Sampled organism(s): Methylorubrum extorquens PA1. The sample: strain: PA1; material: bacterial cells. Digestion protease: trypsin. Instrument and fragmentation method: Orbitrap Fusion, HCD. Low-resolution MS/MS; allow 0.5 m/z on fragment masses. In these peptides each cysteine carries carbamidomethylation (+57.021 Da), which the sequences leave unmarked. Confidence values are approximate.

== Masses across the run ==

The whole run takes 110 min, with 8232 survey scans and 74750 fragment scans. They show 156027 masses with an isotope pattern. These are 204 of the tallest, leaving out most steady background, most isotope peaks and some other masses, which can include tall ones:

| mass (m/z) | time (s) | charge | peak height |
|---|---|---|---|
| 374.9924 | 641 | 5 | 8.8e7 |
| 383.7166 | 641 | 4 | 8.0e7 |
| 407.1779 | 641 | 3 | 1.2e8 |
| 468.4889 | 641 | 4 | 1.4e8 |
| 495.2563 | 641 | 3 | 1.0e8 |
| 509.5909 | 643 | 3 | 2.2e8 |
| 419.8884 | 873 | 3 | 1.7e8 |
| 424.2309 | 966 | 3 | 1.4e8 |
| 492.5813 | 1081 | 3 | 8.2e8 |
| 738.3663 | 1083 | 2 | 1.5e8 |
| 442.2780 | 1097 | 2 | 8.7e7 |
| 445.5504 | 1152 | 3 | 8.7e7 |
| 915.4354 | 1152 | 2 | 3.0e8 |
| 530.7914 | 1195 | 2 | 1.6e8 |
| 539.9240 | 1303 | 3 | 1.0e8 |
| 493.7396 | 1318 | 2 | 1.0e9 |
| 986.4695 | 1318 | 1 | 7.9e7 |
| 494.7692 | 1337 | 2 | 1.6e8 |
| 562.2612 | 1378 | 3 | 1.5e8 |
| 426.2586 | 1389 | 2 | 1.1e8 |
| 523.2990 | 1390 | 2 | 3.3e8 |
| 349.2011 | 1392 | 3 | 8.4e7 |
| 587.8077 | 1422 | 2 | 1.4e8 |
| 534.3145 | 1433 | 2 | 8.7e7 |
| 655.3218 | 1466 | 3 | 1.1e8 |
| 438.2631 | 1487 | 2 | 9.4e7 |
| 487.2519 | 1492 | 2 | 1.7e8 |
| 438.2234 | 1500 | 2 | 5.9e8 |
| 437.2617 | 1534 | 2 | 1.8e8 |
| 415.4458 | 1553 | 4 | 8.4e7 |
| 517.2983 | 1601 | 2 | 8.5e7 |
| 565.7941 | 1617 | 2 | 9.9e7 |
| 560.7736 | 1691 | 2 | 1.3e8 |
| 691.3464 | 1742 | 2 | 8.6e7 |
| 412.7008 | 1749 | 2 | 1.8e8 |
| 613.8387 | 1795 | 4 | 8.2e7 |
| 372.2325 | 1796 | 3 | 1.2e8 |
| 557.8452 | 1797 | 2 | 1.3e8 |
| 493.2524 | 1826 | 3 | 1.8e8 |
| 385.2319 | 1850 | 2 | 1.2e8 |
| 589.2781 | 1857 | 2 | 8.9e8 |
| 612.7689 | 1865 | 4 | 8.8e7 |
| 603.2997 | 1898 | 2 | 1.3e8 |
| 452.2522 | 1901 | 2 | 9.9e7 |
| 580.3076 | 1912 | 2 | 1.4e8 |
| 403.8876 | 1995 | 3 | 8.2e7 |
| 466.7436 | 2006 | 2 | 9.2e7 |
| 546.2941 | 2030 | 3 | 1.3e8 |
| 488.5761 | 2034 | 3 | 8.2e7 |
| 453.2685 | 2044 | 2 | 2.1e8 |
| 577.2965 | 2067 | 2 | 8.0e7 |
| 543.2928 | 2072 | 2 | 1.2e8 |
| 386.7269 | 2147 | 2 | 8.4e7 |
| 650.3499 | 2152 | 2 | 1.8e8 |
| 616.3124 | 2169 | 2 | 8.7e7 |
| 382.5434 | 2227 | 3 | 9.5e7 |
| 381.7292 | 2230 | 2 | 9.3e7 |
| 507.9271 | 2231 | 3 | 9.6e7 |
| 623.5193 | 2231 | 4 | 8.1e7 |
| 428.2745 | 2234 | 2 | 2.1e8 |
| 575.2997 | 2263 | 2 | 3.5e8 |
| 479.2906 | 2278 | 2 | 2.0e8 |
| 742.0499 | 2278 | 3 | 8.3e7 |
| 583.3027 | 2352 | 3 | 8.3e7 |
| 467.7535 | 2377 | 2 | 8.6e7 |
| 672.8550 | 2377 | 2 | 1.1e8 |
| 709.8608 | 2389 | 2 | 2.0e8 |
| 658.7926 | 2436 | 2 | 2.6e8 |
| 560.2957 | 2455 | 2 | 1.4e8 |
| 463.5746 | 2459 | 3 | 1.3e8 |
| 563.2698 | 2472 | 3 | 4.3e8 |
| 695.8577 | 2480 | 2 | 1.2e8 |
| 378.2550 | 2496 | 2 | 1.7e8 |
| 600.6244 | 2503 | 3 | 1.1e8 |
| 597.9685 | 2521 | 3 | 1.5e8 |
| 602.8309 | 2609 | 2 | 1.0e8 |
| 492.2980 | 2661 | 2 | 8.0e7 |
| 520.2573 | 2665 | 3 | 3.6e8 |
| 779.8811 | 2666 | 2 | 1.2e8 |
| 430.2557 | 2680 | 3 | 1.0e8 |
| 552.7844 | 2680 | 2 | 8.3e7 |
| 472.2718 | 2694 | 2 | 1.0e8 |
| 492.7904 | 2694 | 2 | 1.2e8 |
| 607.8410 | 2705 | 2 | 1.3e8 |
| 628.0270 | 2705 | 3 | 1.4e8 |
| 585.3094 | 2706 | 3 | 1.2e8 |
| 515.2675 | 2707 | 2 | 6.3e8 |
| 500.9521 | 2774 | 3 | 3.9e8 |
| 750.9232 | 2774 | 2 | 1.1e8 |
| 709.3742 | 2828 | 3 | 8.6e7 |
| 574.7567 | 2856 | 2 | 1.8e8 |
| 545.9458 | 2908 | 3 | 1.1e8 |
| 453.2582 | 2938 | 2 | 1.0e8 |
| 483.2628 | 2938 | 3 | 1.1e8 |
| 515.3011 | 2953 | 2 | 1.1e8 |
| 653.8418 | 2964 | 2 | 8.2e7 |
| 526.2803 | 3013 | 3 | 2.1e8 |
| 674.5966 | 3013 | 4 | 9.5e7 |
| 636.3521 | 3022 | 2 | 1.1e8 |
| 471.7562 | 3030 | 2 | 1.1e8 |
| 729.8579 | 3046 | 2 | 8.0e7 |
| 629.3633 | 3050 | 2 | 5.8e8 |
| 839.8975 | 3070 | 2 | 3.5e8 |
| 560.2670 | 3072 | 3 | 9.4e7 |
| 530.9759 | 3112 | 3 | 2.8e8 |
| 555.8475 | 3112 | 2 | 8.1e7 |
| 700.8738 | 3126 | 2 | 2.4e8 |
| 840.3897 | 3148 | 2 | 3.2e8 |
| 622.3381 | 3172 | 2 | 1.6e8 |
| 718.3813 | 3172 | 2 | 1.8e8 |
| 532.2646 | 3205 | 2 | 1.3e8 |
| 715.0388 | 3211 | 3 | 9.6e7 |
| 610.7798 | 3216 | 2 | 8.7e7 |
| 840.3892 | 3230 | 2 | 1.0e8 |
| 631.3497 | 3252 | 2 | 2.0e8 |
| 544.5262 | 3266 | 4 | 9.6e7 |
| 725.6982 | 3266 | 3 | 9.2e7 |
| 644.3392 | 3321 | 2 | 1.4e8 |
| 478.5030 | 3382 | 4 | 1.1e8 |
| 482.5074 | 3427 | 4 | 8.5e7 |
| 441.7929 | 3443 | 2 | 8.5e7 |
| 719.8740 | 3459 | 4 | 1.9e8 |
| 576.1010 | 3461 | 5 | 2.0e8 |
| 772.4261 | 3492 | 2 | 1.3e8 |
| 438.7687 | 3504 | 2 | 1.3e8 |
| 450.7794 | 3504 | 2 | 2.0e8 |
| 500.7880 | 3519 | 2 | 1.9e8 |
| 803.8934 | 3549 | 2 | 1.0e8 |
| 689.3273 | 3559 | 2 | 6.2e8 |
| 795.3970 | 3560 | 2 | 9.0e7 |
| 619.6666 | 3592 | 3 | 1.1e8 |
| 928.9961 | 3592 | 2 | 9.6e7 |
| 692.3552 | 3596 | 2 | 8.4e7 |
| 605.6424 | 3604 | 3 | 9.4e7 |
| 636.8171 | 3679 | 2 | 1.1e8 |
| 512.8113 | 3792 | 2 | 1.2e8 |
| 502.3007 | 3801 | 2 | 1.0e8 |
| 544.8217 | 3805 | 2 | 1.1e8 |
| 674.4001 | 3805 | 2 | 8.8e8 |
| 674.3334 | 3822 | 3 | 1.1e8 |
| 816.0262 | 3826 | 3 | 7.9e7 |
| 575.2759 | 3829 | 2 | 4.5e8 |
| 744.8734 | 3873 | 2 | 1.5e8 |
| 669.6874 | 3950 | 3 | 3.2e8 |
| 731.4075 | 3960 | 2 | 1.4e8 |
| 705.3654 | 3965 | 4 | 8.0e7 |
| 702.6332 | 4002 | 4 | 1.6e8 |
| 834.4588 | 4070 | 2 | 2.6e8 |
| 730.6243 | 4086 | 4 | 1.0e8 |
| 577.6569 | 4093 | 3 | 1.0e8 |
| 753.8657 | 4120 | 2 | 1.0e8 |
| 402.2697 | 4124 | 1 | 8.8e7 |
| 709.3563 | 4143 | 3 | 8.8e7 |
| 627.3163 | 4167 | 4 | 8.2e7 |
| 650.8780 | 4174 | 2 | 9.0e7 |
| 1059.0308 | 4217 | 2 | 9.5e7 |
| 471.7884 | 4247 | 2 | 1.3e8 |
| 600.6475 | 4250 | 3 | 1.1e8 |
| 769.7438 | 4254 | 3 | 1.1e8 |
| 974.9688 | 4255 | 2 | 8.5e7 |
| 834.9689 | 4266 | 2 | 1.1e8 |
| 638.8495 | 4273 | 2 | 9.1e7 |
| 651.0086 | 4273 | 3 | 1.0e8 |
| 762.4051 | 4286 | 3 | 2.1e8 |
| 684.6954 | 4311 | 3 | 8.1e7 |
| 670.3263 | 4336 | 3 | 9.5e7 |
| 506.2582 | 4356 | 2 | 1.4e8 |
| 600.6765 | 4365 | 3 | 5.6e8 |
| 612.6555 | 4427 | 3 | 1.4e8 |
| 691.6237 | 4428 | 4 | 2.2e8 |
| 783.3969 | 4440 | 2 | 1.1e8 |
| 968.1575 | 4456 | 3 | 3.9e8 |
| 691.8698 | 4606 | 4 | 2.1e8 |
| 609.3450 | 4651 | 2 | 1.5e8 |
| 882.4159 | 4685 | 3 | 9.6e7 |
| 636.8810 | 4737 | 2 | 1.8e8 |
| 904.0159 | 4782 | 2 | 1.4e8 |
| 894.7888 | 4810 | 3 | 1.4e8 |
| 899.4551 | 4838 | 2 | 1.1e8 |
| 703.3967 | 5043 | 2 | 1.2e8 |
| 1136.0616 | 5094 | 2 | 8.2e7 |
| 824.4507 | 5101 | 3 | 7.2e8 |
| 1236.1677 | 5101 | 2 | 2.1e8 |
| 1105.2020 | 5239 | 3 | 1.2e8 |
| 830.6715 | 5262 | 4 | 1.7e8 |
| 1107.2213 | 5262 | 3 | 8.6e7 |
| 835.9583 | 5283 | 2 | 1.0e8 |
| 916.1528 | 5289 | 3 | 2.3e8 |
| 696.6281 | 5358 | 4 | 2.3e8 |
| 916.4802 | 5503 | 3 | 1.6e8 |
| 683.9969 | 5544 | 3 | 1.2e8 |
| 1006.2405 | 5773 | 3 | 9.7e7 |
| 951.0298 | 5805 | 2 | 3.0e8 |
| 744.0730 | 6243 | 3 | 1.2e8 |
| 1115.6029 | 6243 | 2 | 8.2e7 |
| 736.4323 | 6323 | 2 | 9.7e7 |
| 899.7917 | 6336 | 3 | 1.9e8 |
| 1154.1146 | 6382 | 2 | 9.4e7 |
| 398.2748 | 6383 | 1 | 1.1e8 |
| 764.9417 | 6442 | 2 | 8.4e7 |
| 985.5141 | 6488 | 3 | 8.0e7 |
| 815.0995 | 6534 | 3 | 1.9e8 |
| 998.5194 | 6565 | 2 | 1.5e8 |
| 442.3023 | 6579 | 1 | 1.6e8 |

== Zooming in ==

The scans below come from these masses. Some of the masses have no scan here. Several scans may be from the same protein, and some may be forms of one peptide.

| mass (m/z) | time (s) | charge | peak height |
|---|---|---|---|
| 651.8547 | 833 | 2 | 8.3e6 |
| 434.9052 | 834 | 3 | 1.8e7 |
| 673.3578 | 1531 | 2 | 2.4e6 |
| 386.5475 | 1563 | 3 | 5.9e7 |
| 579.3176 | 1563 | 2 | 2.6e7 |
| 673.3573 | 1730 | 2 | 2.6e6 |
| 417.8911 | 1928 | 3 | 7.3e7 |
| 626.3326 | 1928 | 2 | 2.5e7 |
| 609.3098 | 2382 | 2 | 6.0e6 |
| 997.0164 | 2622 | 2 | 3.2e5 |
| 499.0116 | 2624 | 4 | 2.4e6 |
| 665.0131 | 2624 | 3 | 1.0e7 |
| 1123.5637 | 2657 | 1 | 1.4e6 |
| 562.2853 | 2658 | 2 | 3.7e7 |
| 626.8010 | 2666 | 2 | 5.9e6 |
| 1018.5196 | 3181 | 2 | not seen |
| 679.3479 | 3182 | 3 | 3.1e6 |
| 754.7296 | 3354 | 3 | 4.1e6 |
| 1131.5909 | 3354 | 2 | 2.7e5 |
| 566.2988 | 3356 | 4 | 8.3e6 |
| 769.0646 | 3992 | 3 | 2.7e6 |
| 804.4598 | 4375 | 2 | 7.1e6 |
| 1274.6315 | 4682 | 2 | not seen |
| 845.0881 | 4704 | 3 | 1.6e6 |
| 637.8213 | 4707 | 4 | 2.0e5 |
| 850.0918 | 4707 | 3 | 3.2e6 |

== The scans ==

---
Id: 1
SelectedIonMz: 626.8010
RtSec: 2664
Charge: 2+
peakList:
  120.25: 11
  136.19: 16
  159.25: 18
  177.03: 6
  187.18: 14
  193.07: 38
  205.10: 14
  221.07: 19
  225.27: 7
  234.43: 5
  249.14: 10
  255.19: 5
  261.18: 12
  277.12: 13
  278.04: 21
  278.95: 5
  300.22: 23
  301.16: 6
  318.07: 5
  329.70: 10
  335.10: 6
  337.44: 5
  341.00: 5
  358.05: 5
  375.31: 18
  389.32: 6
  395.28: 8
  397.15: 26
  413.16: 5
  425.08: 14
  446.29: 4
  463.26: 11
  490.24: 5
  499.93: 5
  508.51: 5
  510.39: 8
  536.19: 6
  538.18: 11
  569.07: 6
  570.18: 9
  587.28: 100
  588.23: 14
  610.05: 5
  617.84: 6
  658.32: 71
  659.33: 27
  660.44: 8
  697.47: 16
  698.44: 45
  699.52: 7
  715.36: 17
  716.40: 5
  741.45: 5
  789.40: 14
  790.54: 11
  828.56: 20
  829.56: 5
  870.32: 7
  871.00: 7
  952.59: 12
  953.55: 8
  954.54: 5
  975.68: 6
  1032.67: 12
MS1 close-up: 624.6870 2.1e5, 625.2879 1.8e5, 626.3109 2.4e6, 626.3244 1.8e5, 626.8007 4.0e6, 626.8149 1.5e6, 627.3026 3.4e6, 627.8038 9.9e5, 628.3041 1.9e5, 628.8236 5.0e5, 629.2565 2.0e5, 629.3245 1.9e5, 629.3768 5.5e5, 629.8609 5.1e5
Fragment matches: 261.18 [y3], 375.31 [y4], 490.24 [y5], 587.28 [y6], 715.36 [y7], 828.56 [y8], 1032.67 [y10], 221.07 [b2], 278.04 [b3], 425.08 [b4], 538.18 [b5], 187.18 [y2-17], 570.18 [y6-17], 193.07 [a2], 397.15 [a4], 510.39 [a5], 617.84 [p-18^2+], 120.25 [imm(F)], 136.19 [imm(Y)], 588.23 [y6 iso1], 716.40 [y7 iso1], 829.56 [y8 iso1]
Interpretation: GYGFIQPDNGGK
How sure: firm, 99%
Protein: Cold-shock DNA-binding domain protein (TK0001_4950, A0A2N9AW19, Methylorubrum extorquens)

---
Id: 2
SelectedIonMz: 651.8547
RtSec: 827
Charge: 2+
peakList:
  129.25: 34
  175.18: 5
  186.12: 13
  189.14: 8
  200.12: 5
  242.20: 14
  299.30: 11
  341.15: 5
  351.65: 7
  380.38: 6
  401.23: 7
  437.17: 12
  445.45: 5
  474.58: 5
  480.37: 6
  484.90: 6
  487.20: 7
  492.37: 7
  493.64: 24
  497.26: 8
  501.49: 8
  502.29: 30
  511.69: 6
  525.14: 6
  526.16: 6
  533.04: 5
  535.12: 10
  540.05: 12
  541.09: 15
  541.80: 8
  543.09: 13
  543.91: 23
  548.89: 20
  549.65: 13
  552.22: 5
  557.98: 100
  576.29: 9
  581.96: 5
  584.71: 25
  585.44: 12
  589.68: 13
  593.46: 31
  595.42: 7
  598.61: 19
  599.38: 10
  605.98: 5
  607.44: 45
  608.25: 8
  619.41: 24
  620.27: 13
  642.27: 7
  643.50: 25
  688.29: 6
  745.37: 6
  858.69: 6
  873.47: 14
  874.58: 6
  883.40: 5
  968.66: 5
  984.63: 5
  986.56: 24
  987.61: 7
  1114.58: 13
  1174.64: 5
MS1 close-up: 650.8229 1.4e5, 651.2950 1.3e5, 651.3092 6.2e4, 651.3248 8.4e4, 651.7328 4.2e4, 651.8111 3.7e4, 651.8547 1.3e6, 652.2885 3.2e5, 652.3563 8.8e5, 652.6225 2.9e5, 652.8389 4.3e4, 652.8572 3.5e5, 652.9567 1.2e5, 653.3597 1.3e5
Fragment matches: 189.14 [y2], 1174.64 [y12], 401.23 [b4], 688.29 [b7], 745.37 [b8], 873.47 [b9], 986.56 [b10], 1114.58 [b11], 557.98 [b11^2+], 607.44 [b12^2+], 968.66 [b10-18], 502.29 [a5], 874.58 [b9 iso1], 987.61 [b10 iso1]
Interpretation: KSGKESAGQLQVA
How sure: firm, 99%
Protein: Cold-shock DNA-binding domain protein (TK0001_4950, A0A2N9AW19, Methylorubrum extorquens)

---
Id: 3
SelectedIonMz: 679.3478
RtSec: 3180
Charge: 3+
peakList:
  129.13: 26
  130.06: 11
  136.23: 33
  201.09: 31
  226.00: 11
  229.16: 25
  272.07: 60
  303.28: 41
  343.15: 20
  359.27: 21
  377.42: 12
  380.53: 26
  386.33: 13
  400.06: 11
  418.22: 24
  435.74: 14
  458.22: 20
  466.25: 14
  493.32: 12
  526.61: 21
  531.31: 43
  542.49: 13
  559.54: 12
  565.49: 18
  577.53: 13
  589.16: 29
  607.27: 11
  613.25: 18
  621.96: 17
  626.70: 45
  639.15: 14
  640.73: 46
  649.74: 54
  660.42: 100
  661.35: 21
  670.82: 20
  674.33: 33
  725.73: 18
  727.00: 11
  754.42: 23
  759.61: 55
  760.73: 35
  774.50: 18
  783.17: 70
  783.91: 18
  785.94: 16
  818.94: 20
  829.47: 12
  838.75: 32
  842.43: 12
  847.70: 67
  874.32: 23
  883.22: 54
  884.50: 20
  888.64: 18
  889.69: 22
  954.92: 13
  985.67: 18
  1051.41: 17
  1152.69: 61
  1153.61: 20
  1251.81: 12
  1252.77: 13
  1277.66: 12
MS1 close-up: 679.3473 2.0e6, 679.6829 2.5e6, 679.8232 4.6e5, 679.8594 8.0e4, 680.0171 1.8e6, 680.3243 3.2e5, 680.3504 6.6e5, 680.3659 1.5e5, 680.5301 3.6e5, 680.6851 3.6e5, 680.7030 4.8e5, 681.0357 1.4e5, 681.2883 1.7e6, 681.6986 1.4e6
Fragment matches: 303.28 [y2], 418.22 [y3], 531.31 [y4], 660.42 [y5], 759.61 [y6], 380.53 [y6^2+], 888.64 [y7], 1051.41 [y8], 526.61 [y8^2+], 1152.69 [y9], 1251.81 [y10], 626.70 [y10^2+], 754.42 [y12^2+], 783.17 [y13^2+], 847.70 [y14^2+], 883.22 [y15^2+], 589.16 [y15^3+], 272.07 [b2], 343.15 [b3], 884.50 [b8], 985.67 [b9], 493.32 [b9^2+], 1277.66 [b11], 129.13 [y1-18], 136.23 [imm(Y)], 661.35 [y5 iso1], 760.73 [y6 iso1], 1153.61 [y9 iso1]
Interpretation: [Carbamyl]-DLAEGQKVTYEVEIDRK
How sure: tentative, 55%
Protein: Cold-shock DNA-binding domain protein (TK0001_4950, A0A2N9AW19, Methylorubrum extorquens), if the peptide is right

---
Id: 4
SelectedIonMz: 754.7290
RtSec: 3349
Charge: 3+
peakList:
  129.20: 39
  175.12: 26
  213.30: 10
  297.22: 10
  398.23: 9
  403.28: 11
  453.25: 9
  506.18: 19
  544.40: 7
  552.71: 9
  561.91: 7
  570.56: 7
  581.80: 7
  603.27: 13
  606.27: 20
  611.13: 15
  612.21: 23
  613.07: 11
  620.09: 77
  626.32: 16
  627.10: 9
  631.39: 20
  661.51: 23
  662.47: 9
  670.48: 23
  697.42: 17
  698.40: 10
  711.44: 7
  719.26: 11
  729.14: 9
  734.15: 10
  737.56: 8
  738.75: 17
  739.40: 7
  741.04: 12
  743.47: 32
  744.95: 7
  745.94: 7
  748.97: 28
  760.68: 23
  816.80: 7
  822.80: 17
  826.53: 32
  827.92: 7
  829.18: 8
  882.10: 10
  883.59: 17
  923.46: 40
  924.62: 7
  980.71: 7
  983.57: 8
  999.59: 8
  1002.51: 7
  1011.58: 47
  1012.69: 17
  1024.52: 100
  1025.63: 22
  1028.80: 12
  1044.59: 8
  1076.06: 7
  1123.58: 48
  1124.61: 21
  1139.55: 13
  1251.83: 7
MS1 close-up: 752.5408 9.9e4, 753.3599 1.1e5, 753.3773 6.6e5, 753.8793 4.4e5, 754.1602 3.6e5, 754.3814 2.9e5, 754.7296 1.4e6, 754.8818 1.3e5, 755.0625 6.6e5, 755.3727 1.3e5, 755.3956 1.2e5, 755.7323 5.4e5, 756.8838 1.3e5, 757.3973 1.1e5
Fragment matches: 175.12 [y1], 403.28 [y3], 631.39 [y5], 923.46 [y7], 1024.52 [y8], 1123.58 [y9], 1251.83 [y10], 719.26 [y12^2+], 129.20 [b2], 398.23 [b4], 697.42 [b7], 826.53 [b8], 883.59 [b9], 1011.58 [b10], 506.18 [b10^2+], 1139.55 [b11], 570.56 [b11^2+], 620.09 [b12^2+], 670.48 [b13^2+], 816.80 [b15^2+], 1044.59 [b19^2+], 661.51 [b13-18^2+], 626.32 [b6 or y10^2+], 748.97 [p-18^3+], 698.40 [b7 iso1], 924.62 [y7 iso1], 1012.69 [b10 iso1], 1025.63 [y8 iso1], 1124.61 [y9 iso1]
Interpretation: AGLRDLAEGQKVTYEVEIDR
How sure: firm, 99%
Protein: Cold-shock DNA-binding domain protein (TK0001_4950, A0A2N9AW19, Methylorubrum extorquens)

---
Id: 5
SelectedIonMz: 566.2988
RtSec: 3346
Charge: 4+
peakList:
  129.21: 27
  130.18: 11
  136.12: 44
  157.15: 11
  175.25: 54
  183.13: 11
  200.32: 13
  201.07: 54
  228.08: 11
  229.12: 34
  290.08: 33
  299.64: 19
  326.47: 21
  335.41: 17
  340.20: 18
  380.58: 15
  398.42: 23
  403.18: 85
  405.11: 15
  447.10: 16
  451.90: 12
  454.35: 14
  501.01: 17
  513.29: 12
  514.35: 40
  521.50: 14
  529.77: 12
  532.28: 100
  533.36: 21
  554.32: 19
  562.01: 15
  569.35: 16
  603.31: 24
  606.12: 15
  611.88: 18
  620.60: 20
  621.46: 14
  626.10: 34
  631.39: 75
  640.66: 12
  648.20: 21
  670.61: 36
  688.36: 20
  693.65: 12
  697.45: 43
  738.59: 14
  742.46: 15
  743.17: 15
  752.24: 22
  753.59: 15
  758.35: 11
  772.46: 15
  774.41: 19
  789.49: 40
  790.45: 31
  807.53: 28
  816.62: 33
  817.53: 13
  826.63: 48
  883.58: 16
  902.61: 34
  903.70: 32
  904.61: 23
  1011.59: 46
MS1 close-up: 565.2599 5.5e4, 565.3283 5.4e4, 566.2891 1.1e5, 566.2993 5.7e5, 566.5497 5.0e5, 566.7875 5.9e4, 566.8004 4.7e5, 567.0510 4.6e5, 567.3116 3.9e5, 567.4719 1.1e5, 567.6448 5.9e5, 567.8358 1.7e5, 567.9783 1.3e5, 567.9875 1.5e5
The same neutral mass as scan 4, at another charge and at about the same time. The peaks in common include scan 4's b7, b8, b9, b13^2+, b15^2+, y1, y3 and y5.
Fragment matches: 175.25 [y1], 290.08 [y2], 403.18 [y3], 532.28 [y4], 631.39 [y5], 129.21 [b2], 398.42 [b4], 513.29 [b5], 697.45 [b7], 826.63 [b8], 883.58 [b9], 670.61 [b13^2+], 752.24 [b14^2+], 816.62 [b15^2+], 157.15 [y1-18], 742.46 [y6-18], 807.53 [b15-18^2+], 136.12 [imm(Y)], 533.36 [y4 iso1]
Interpretation: AGLRDLAEGQKVTYEVEIDR
How sure: firm, 99%
Protein: Cold-shock DNA-binding domain protein (TK0001_4950, A0A2N9AW19, Methylorubrum extorquens)

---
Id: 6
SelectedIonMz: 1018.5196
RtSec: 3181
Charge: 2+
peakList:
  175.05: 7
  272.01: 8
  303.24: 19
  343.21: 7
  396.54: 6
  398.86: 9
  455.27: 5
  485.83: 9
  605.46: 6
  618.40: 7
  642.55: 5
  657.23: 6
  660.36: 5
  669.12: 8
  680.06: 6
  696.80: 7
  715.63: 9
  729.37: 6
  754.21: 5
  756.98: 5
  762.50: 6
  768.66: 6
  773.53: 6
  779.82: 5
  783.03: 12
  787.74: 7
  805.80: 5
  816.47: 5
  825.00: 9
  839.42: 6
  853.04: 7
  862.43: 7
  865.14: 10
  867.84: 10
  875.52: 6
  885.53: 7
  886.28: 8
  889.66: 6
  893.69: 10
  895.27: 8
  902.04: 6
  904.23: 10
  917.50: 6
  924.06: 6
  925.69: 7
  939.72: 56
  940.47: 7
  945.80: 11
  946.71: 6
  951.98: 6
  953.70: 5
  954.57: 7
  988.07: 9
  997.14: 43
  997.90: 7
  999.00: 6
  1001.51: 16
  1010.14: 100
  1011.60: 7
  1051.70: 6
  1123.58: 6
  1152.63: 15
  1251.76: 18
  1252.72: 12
Fragment matches: 303.24 [y2], 660.36 [y5], 1051.70 [y8], 1152.63 [y9], 1251.76 [y10], 783.03 [y13^2+], 939.72 [y16^2+], 272.01 [b2], 343.21 [b3], 657.23 [b6], 945.80 [b16^2+], 1252.72 [y10 iso1]
Interpretation: [Carbamyl]-DLAEGQKVTYEVEIDRK
How sure: good, 85%
Protein: Cold-shock DNA-binding domain protein (TK0001_4950, A0A2N9AW19, Methylorubrum extorquens)

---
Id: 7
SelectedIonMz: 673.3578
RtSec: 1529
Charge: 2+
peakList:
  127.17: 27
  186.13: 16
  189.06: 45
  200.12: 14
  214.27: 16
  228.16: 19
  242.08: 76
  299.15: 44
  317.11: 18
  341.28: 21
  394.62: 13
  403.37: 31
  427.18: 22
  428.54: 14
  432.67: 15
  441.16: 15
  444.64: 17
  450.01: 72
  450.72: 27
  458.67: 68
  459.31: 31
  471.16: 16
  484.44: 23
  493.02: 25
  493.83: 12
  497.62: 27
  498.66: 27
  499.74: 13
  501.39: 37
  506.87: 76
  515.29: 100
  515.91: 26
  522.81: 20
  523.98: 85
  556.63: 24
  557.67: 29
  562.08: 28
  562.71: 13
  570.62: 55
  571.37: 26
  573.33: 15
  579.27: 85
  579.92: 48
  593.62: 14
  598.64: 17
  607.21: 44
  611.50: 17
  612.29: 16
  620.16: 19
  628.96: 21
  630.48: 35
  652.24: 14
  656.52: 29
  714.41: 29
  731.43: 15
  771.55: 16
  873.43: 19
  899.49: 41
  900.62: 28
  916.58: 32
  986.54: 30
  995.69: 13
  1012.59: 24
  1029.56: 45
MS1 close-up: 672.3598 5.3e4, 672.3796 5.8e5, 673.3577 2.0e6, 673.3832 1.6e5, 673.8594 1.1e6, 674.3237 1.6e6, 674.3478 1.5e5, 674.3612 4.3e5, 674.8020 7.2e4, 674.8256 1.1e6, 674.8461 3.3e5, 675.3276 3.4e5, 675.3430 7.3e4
Fragment matches: 189.06 [y2], 317.11 [y3], 573.33 [b5], 731.43 [b7], 916.58 [b9], 1029.56 [b10], 515.29 [b10^2+], 579.27 [b11^2+], 299.15 [y3-18], 427.18 [b4-17], 714.41 [b7-17], 1012.59 [b10-17]
Interpretation: KSGK[Carbamyl]ESAGQLQVA
How sure: speculative, 30%
Lower-ranked matches: [Carbamyl]-KSGKESAGQLQVA, speculative, 30%; K[Carbamyl]SGKESAGQLQVA, speculative, 25%
The fragments leave the site open.
Protein: Cold-shock DNA-binding domain protein (TK0001_4950, A0A2N9AW19, Methylorubrum extorquens)

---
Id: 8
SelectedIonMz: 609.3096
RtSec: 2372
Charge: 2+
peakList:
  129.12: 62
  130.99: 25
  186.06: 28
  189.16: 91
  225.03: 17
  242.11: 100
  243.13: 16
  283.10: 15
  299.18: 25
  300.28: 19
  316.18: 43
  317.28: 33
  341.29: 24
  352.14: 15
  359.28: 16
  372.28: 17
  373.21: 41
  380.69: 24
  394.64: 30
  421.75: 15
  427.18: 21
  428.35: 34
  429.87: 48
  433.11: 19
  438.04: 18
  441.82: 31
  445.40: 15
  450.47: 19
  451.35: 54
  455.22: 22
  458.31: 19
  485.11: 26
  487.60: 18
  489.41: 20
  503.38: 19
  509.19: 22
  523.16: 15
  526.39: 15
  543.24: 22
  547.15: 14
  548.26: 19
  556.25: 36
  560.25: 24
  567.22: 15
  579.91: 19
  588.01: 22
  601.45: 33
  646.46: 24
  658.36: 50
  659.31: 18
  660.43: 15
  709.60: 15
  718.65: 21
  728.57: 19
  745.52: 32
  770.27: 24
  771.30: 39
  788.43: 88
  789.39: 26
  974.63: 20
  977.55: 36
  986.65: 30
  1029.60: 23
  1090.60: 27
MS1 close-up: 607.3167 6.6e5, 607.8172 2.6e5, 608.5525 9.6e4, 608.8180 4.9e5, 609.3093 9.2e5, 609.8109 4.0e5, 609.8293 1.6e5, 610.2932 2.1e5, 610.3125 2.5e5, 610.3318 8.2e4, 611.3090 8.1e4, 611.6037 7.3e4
Compared with scan 2, the neutral mass is about 85.09 Da lighter. Shared peaks include scan 2's y2. Moved by the same mass: that scan's b4 to 316.18 (b3 here), b9 to 788.43 (b8 here), b11 to 1029.60 (b10 here).
Fragment matches: 189.16 [y2], 316.18 [b3], 788.43 [b8], 451.35 [b9^2+], 1029.60 [b10], 427.18 [b4-18], 299.18 [b3-17 or y3-18], 789.39 [b8 iso1]
Interpretation: SGK[Carbamyl]ESAGQLQVA
How sure: tentative, 60%
Lower-ranked matches: [Carbamyl]-SGKESAGQLQVA, speculative, 10%
The fragments leave the site open.
Protein: Cold-shock DNA-binding domain protein (TK0001_4950, A0A2N9AW19, Methylorubrum extorquens), if the peptide is right

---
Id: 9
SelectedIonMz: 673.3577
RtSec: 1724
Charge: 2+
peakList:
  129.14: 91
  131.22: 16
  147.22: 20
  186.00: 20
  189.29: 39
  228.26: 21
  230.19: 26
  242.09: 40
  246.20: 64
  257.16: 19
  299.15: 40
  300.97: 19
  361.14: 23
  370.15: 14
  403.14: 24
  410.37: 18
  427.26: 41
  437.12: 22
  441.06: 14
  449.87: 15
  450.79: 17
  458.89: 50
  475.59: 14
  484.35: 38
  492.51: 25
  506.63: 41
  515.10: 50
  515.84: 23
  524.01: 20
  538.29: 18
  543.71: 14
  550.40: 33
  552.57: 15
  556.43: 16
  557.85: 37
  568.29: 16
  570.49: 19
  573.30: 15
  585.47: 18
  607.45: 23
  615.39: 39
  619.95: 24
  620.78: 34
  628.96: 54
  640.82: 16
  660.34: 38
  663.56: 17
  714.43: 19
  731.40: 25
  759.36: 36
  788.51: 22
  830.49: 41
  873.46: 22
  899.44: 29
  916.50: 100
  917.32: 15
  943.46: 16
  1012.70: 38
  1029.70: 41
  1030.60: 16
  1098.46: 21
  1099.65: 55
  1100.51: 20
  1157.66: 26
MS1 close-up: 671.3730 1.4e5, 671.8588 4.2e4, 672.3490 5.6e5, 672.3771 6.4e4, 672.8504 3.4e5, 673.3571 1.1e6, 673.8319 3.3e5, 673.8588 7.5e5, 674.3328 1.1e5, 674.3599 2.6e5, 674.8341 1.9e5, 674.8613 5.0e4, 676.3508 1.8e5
Fragment matches: none
Interpretation: no peptide assigned

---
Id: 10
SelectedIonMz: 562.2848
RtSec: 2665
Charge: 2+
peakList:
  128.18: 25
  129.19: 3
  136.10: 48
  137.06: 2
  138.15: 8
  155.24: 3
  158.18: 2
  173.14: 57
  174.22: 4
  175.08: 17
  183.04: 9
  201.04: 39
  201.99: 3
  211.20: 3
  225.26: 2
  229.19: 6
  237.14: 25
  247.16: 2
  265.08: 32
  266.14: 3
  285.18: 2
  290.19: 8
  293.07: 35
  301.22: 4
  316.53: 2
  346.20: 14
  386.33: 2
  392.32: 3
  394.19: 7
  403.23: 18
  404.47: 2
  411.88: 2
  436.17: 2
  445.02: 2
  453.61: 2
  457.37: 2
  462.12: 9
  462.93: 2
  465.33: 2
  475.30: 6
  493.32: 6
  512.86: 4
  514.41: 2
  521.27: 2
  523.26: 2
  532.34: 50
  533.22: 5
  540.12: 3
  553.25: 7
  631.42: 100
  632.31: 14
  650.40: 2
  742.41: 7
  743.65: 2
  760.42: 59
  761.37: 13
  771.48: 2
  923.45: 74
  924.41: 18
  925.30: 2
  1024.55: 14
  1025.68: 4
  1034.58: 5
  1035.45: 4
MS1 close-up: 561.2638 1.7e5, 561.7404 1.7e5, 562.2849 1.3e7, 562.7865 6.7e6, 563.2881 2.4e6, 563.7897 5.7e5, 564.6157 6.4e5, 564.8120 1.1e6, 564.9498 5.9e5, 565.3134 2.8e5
Against scan 4, the neutral mass is about 1138.61 Da lighter. Shared peaks include that scan's y1, y3, y5, y7 and y8.
Fragment matches: 175.08 [y1], 290.19 [y2], 403.23 [y3], 532.34 [y4], 631.42 [y5], 760.42 [y6], 923.45 [y7], 462.12 [y7^2+], 1024.55 [y8], 512.86 [y8^2+], 201.04 [b2], 493.32 [b4], 386.33 [y3-17], 742.41 [y6-18], 183.04 [b2-18], 346.20 [b3-18], 475.30 [b4-18], 173.14 [a2], 465.33 [a4], 553.25 [p-18^2+], 136.10 [imm(Y)], 533.22 [y4 iso1], 632.31 [y5 iso1], 761.37 [y6 iso1], 924.41 [y7 iso1], 1025.68 [y8 iso1]
Interpretation: VTYEVEIDR
How sure: firm, 99%
Protein: Cold-shock DNA-binding domain protein (TK0001_4950, A0A2N9AW19, Methylorubrum extorquens)

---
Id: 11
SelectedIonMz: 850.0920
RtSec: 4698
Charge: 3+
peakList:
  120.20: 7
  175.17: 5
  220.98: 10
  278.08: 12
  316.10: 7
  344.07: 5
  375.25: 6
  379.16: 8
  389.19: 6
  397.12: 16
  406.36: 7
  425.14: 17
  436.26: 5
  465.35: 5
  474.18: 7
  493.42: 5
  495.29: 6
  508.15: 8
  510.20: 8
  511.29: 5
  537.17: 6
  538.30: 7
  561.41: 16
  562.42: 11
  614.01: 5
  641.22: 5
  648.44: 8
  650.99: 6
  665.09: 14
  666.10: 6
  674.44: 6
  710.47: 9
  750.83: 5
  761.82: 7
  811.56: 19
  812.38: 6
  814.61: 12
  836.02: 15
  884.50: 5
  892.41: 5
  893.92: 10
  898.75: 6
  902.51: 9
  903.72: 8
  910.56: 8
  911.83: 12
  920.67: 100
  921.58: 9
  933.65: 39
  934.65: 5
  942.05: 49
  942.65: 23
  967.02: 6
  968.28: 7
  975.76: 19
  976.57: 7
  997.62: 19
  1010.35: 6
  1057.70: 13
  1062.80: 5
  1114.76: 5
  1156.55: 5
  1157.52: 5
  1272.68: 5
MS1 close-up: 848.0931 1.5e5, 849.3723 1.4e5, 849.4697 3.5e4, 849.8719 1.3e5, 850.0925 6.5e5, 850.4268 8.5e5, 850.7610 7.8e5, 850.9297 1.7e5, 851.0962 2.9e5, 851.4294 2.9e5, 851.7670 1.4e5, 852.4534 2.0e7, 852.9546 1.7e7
Compared with scan 1, this peptide measures about 1295.67 Da heavier. Recurring here: that scan's b2, b3, b4 and b5.
Fragment matches: 175.17 [y1], 474.18 [y4], 561.41 [y5], 674.44 [y6], 811.56 [y7], 406.36 [y7^2+], 910.56 [y8], 1057.70 [y9], 1156.55 [y10], 836.02 [y15^2+], 893.92 [y16^2+], 942.05 [y17^2+], 1062.80 [y19^2+], 220.98 [b2], 278.08 [b3], 425.14 [b4], 538.30 [b5], 648.44 [b6-18], 397.12 [a4], 120.20 [imm(F)], 812.38 [y7 iso1]
Interpretation: GYGFIQPDNGGK[Carbamyl]DVFVHISAVER
How sure: good, 85%
Protein: Cold-shock DNA-binding domain protein (TK0001_4950, A0A2N9AW19, Methylorubrum extorquens)

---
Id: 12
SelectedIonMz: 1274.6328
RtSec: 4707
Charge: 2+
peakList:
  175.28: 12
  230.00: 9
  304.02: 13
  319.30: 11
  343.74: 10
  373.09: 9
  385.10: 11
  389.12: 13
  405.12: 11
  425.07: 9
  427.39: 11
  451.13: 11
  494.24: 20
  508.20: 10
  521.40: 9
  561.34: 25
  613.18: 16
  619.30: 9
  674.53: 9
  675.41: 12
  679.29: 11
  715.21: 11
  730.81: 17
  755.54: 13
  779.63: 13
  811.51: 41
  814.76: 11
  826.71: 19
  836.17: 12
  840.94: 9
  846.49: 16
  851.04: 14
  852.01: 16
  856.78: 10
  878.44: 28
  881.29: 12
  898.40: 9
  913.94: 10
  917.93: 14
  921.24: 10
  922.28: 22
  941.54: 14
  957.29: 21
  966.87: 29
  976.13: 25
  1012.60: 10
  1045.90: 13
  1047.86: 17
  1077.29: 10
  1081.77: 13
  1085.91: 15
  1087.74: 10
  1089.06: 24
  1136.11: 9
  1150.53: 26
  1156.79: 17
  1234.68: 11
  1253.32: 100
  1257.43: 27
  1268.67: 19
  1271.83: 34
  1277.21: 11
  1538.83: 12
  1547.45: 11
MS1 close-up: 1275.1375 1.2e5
The same neutral mass as scan 11, at another charge and at about the same time. Recurring here: scan 11's y1, y5, y6, y7, y10 and y15^2+.
Fragment matches: 175.28 [y1], 561.34 [y5], 674.53 [y6], 811.51 [y7], 1156.79 [y10], 1271.83 [y11], 836.17 [y15^2+], 1136.11 [y20^2+], 878.44 [b8], 1538.83 [y14-18]
Interpretation: GYGFIQPDNGGK[Carbamyl]DVFVHISAVER
How sure: fair, 75%
Protein: Cold-shock DNA-binding domain protein (TK0001_4950, A0A2N9AW19, Methylorubrum extorquens), if the peptide is right

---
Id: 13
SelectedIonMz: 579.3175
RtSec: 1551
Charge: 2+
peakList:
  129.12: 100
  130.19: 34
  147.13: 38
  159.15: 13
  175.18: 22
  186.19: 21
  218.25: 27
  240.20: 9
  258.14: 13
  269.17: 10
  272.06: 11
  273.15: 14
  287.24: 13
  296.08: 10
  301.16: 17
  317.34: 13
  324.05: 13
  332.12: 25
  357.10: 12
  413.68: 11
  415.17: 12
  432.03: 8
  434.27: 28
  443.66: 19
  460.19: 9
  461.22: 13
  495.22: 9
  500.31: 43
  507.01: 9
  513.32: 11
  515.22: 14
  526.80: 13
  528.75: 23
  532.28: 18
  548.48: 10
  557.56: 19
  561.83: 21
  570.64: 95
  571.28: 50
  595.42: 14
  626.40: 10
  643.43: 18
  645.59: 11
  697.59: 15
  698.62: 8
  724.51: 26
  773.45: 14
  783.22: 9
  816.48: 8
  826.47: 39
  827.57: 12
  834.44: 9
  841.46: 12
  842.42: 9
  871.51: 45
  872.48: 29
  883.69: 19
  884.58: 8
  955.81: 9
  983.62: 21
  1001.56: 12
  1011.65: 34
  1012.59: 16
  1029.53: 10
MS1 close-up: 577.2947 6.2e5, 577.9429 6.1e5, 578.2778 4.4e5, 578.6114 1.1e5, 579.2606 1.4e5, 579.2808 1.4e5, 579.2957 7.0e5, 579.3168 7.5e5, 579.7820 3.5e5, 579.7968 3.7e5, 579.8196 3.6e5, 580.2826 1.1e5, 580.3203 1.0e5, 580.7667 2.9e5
Against scan 4, this peptide measures about 1104.54 Da lighter. The peaks in common include scan 4's b2, b8 and b10. Moved by the same mass: scan 4's y10 to 147.13 (y1 here).
Fragment matches: 147.13 [y1], 332.12 [y3], 461.22 [y4], 532.28 [y5], 1029.53 [y9], 129.12 [b2], 513.32 [b5], 626.40 [b6], 826.47 [b8], 1011.65 [b10], 495.22 [b5-18], 570.64 [p-18^2+], 571.28 [p-17^2+], 827.57 [b8 iso1]
Interpretation: AGLRDLAEGQK
How sure: firm, 99%
Protein: Cold-shock DNA-binding domain protein (TK0001_4950, A0A2N9AW19, Methylorubrum extorquens)

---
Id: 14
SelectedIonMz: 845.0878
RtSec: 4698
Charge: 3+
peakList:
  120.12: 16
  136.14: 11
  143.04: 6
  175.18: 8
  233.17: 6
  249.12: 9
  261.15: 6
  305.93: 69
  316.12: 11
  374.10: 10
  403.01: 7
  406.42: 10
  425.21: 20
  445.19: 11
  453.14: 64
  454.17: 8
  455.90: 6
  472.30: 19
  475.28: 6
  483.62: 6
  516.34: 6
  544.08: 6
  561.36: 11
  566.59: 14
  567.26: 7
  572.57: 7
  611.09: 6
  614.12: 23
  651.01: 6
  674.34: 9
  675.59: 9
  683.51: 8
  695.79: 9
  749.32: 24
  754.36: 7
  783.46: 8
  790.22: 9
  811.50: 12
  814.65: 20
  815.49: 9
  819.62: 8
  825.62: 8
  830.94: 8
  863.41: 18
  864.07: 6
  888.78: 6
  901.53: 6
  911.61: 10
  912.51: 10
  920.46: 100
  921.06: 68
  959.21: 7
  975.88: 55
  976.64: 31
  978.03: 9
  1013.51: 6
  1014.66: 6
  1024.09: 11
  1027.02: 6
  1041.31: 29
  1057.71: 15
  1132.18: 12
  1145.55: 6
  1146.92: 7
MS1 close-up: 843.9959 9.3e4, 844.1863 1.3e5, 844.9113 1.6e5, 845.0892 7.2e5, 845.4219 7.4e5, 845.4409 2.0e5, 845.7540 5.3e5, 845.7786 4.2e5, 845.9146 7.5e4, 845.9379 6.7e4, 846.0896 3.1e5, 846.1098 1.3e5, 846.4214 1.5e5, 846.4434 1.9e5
Compared with scan 11, the neutral mass is about 15.01 Da lighter. Shared peaks include scan 11's y1, y5, y6, y7, y7^2+ and y9.
Fragment matches: 175.18 [y1], 561.36 [y5], 674.34 [y6], 811.50 [y7], 406.42 [y7^2+], 455.90 [y8^2+], 1057.71 [y9], 814.65 [y15^2+], 920.46 [y17^2+], 614.12 [y17^3+], 1041.31 [y19^2+], 249.12 [b2], 305.93 [b3], 453.14 [b4], 911.61 [y17-18^2+], 978.03 [b18-18^2+], 120.12 [imm(F)], 136.14 [imm(Y)], 454.17 [b4 iso1]
Interpretation: [Formyl]-GYGFIQPDNGGKDVFVHISAVER
How sure: good, 90%
Protein: Cold-shock DNA-binding domain protein (TK0001_4950, A0A2N9AW19, Methylorubrum extorquens)

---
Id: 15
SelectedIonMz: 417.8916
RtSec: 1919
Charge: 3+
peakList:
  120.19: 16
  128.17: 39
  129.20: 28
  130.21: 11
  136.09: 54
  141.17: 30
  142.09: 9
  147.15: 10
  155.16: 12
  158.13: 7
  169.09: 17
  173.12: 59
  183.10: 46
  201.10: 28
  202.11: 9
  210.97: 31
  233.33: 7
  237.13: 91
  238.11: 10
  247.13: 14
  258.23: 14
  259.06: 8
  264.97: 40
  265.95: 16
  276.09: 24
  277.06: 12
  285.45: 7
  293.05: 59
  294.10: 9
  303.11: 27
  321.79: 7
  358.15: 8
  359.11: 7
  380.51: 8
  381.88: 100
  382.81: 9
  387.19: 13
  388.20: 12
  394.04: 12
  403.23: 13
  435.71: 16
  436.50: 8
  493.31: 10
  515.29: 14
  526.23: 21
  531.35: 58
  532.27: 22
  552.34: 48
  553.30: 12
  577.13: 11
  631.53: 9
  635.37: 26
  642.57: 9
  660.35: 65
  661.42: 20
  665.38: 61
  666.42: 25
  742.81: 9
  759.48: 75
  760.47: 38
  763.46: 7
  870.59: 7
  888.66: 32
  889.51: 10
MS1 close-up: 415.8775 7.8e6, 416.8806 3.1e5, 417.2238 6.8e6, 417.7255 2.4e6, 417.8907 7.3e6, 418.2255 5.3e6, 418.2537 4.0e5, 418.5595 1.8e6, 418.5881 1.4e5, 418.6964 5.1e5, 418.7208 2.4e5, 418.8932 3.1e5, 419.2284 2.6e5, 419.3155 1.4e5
Against scan 10, the neutral mass is about 128.10 Da heavier. Shared peaks include scan 10's b2 and b4. Moved by the same mass, divided by the ion's charge: scan 10's y1 to 303.11 (y2 here), y3 to 531.35 (y4 here), y4 to 660.35 (y5 here), y5 to 759.48 (y6 here), y7^2+ to 526.23 (y8^2+ here).
Fragment matches: 147.15 [y1], 303.11 [y2], 531.35 [y4], 660.35 [y5], 759.48 [y6], 380.51 [y6^2+], 526.23 [y8^2+], 577.13 [y9^2+], 201.10 [b2], 493.31 [b4], 321.79 [y5-18^2+], 870.59 [y7-18], 183.10 [b2-18], 173.12 [a2], 136.09 [imm(Y)], 532.27 [y4 iso1], 661.42 [y5 iso1], 760.47 [y6 iso1]
Interpretation: VTYEVEIDRK
How sure: firm, 99%
Protein: Cold-shock DNA-binding domain protein (TK0001_4950, A0A2N9AW19, Methylorubrum extorquens)

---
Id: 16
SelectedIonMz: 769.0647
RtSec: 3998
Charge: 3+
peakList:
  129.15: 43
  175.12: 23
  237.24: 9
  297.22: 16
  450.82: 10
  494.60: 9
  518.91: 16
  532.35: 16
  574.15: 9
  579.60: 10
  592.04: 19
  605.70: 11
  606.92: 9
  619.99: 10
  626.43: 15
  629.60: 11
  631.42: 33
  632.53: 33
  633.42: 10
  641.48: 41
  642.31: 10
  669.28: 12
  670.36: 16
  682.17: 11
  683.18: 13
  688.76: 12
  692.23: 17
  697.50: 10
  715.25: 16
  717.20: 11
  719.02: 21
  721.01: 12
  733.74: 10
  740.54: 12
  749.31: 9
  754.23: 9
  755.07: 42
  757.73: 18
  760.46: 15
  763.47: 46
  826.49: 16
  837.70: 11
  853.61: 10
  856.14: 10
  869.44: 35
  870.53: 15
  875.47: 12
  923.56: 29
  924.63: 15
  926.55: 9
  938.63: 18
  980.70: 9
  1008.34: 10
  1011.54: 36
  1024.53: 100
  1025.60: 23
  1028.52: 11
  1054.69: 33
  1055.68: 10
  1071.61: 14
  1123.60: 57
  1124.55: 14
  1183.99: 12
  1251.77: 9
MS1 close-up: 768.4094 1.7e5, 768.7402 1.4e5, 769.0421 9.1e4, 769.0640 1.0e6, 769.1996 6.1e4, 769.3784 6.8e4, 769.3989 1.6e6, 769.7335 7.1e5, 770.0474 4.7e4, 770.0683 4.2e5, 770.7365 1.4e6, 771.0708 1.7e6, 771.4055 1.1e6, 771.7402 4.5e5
Fragment matches: 175.12 [y1], 532.35 [y4], 631.42 [y5], 760.46 [y6], 923.56 [y7], 1024.53 [y8], 1123.60 [y9], 1251.77 [y10], 626.43 [y10^2+], 719.02 [y12^2+], 875.47 [y15^2+], 740.54 [b7], 869.44 [b8], 926.55 [b9], 1054.69 [b10], 592.04 [b11^2+], 641.48 [b12^2+], 692.23 [b13^2+], 518.91 [b10-18^2+], 763.47 [p-18^3+], 870.53 [b8 iso1], 924.63 [y7 iso1], 1025.60 [y8 iso1], 1055.68 [b10 iso1], 1124.55 [y9 iso1]
Interpretation: [Carbamyl]-AGLRDLAEGQKVTYEVEIDR
How sure: speculative, 35%
Protein: Cold-shock DNA-binding domain protein (TK0001_4950, A0A2N9AW19, Methylorubrum extorquens), if the peptide is right

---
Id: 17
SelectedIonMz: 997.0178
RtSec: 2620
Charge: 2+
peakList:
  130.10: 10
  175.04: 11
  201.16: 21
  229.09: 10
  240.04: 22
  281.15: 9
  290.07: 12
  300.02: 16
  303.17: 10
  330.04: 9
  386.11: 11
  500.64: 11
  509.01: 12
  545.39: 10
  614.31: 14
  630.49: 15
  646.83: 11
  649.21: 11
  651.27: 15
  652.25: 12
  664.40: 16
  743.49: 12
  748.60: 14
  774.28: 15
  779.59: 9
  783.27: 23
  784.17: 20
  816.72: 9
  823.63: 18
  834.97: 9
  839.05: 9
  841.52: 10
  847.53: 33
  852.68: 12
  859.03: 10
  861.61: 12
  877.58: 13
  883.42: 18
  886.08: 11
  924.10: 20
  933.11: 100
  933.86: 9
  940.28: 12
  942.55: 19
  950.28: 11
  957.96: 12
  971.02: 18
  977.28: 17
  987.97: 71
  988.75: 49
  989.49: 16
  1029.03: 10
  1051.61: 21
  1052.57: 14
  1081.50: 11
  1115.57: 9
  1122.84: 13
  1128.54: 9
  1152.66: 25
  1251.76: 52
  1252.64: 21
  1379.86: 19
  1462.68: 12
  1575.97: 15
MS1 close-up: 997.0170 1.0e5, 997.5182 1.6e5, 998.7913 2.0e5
Relative to scan 6, this peptide measures about 43.00 Da lighter. Shared peaks include scan 6's y2, y8, y9, y10 and y13^2+. Shifted by that mass, divided by the ion's charge: that scan's b2 to 229.09, b6 to 614.31, b16^2+ to 924.10.
Fragment matches: 303.17 [y2], 1051.61 [y8], 1152.66 [y9], 1251.76 [y10], 1379.86 [y11], 783.27 [y13^2+], 847.53 [y14^2+], 229.09 [b2], 614.31 [b6], 841.52 [b8], 942.55 [b9], 1462.68 [b13], 1575.97 [b14], 924.10 [b16^2+], 130.10 [y1-17], 201.16 [a2], 987.97 [p-18^2+], 1052.57 [y8 iso1], 1252.64 [y10 iso1]
Interpretation: DLAEGQKVTYEVEIDRK
How sure: firm, 99%
Protein: Cold-shock DNA-binding domain protein (TK0001_4950, A0A2N9AW19, Methylorubrum extorquens)

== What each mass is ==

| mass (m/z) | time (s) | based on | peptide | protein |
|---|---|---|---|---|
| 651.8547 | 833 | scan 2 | KSGKESAGQLQVA | Cold-shock DNA-binding domain protein (A0A2N9AW19) |
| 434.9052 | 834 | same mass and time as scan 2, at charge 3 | KSGKESAGQLQVA | Cold-shock DNA-binding domain protein (A0A2N9AW19) |
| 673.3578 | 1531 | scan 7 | KSGK[Carbamyl]ESAGQLQVA (site uncertain) | Cold-shock DNA-binding domain protein (A0A2N9AW19) |
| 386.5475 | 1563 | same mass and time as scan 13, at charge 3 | AGLRDLAEGQK | Cold-shock DNA-binding domain protein (A0A2N9AW19) |
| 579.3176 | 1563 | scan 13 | AGLRDLAEGQK | Cold-shock DNA-binding domain protein (A0A2N9AW19) |
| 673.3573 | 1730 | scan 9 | not assigned | - |
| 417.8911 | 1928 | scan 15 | VTYEVEIDRK | Cold-shock DNA-binding domain protein (A0A2N9AW19) |
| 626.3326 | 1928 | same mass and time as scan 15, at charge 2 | VTYEVEIDRK | Cold-shock DNA-binding domain protein (A0A2N9AW19) |
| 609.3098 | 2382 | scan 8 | SGK[Carbamyl]ESAGQLQVA (uncertain) | Cold-shock DNA-binding domain protein (A0A2N9AW19), if the peptide is right |
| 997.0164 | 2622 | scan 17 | DLAEGQKVTYEVEIDRK | Cold-shock DNA-binding domain protein (A0A2N9AW19) |
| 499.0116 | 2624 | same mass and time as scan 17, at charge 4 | DLAEGQKVTYEVEIDRK | Cold-shock DNA-binding domain protein (A0A2N9AW19) |
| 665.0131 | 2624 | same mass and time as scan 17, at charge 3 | DLAEGQKVTYEVEIDRK | Cold-shock DNA-binding domain protein (A0A2N9AW19) |
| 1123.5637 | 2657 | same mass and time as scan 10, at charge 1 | VTYEVEIDR | Cold-shock DNA-binding domain protein (A0A2N9AW19) |
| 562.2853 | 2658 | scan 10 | VTYEVEIDR | Cold-shock DNA-binding domain protein (A0A2N9AW19) |
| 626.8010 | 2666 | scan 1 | GYGFIQPDNGGK | Cold-shock DNA-binding domain protein (A0A2N9AW19) |
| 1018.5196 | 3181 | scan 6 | [Carbamyl]-DLAEGQKVTYEVEIDRK | Cold-shock DNA-binding domain protein (A0A2N9AW19) |
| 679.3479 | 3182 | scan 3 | [Carbamyl]-DLAEGQKVTYEVEIDRK (uncertain) | Cold-shock DNA-binding domain protein (A0A2N9AW19), if the peptide is right |
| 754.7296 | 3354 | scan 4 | AGLRDLAEGQKVTYEVEIDR | Cold-shock DNA-binding domain protein (A0A2N9AW19) |
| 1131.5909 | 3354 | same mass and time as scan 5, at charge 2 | AGLRDLAEGQKVTYEVEIDR | Cold-shock DNA-binding domain protein (A0A2N9AW19) |
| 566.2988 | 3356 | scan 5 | AGLRDLAEGQKVTYEVEIDR | Cold-shock DNA-binding domain protein (A0A2N9AW19) |
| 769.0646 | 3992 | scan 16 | [Carbamyl]-AGLRDLAEGQKVTYEVEIDR (only a guess) | Cold-shock DNA-binding domain protein (A0A2N9AW19), if the peptide is right |
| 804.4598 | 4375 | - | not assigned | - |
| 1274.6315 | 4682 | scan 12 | GYGFIQPDNGGK[Carbamyl]DVFVHISAVER (uncertain) | Cold-shock DNA-binding domain protein (A0A2N9AW19), if the peptide is right |
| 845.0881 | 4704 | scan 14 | [Formyl]-GYGFIQPDNGGKDVFVHISAVER | Cold-shock DNA-binding domain protein (A0A2N9AW19) |
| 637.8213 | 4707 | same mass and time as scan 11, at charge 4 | GYGFIQPDNGGK[Carbamyl]DVFVHISAVER | Cold-shock DNA-binding domain protein (A0A2N9AW19) |
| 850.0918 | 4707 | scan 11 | GYGFIQPDNGGK[Carbamyl]DVFVHISAVER | Cold-shock DNA-binding domain protein (A0A2N9AW19) |

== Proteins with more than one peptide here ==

- Scans 1, 2, 4, 5, 6, 7, 10, 11, 13, 14, 15 and 17: 8 peptides of Cold-shock DNA-binding domain protein (TK0001_4950, A0A2N9AW19, Methylorubrum extorquens). These scans cover residues 141-196 of its 196 residues. Scans 3, 8, 12 and 16 may belong here too.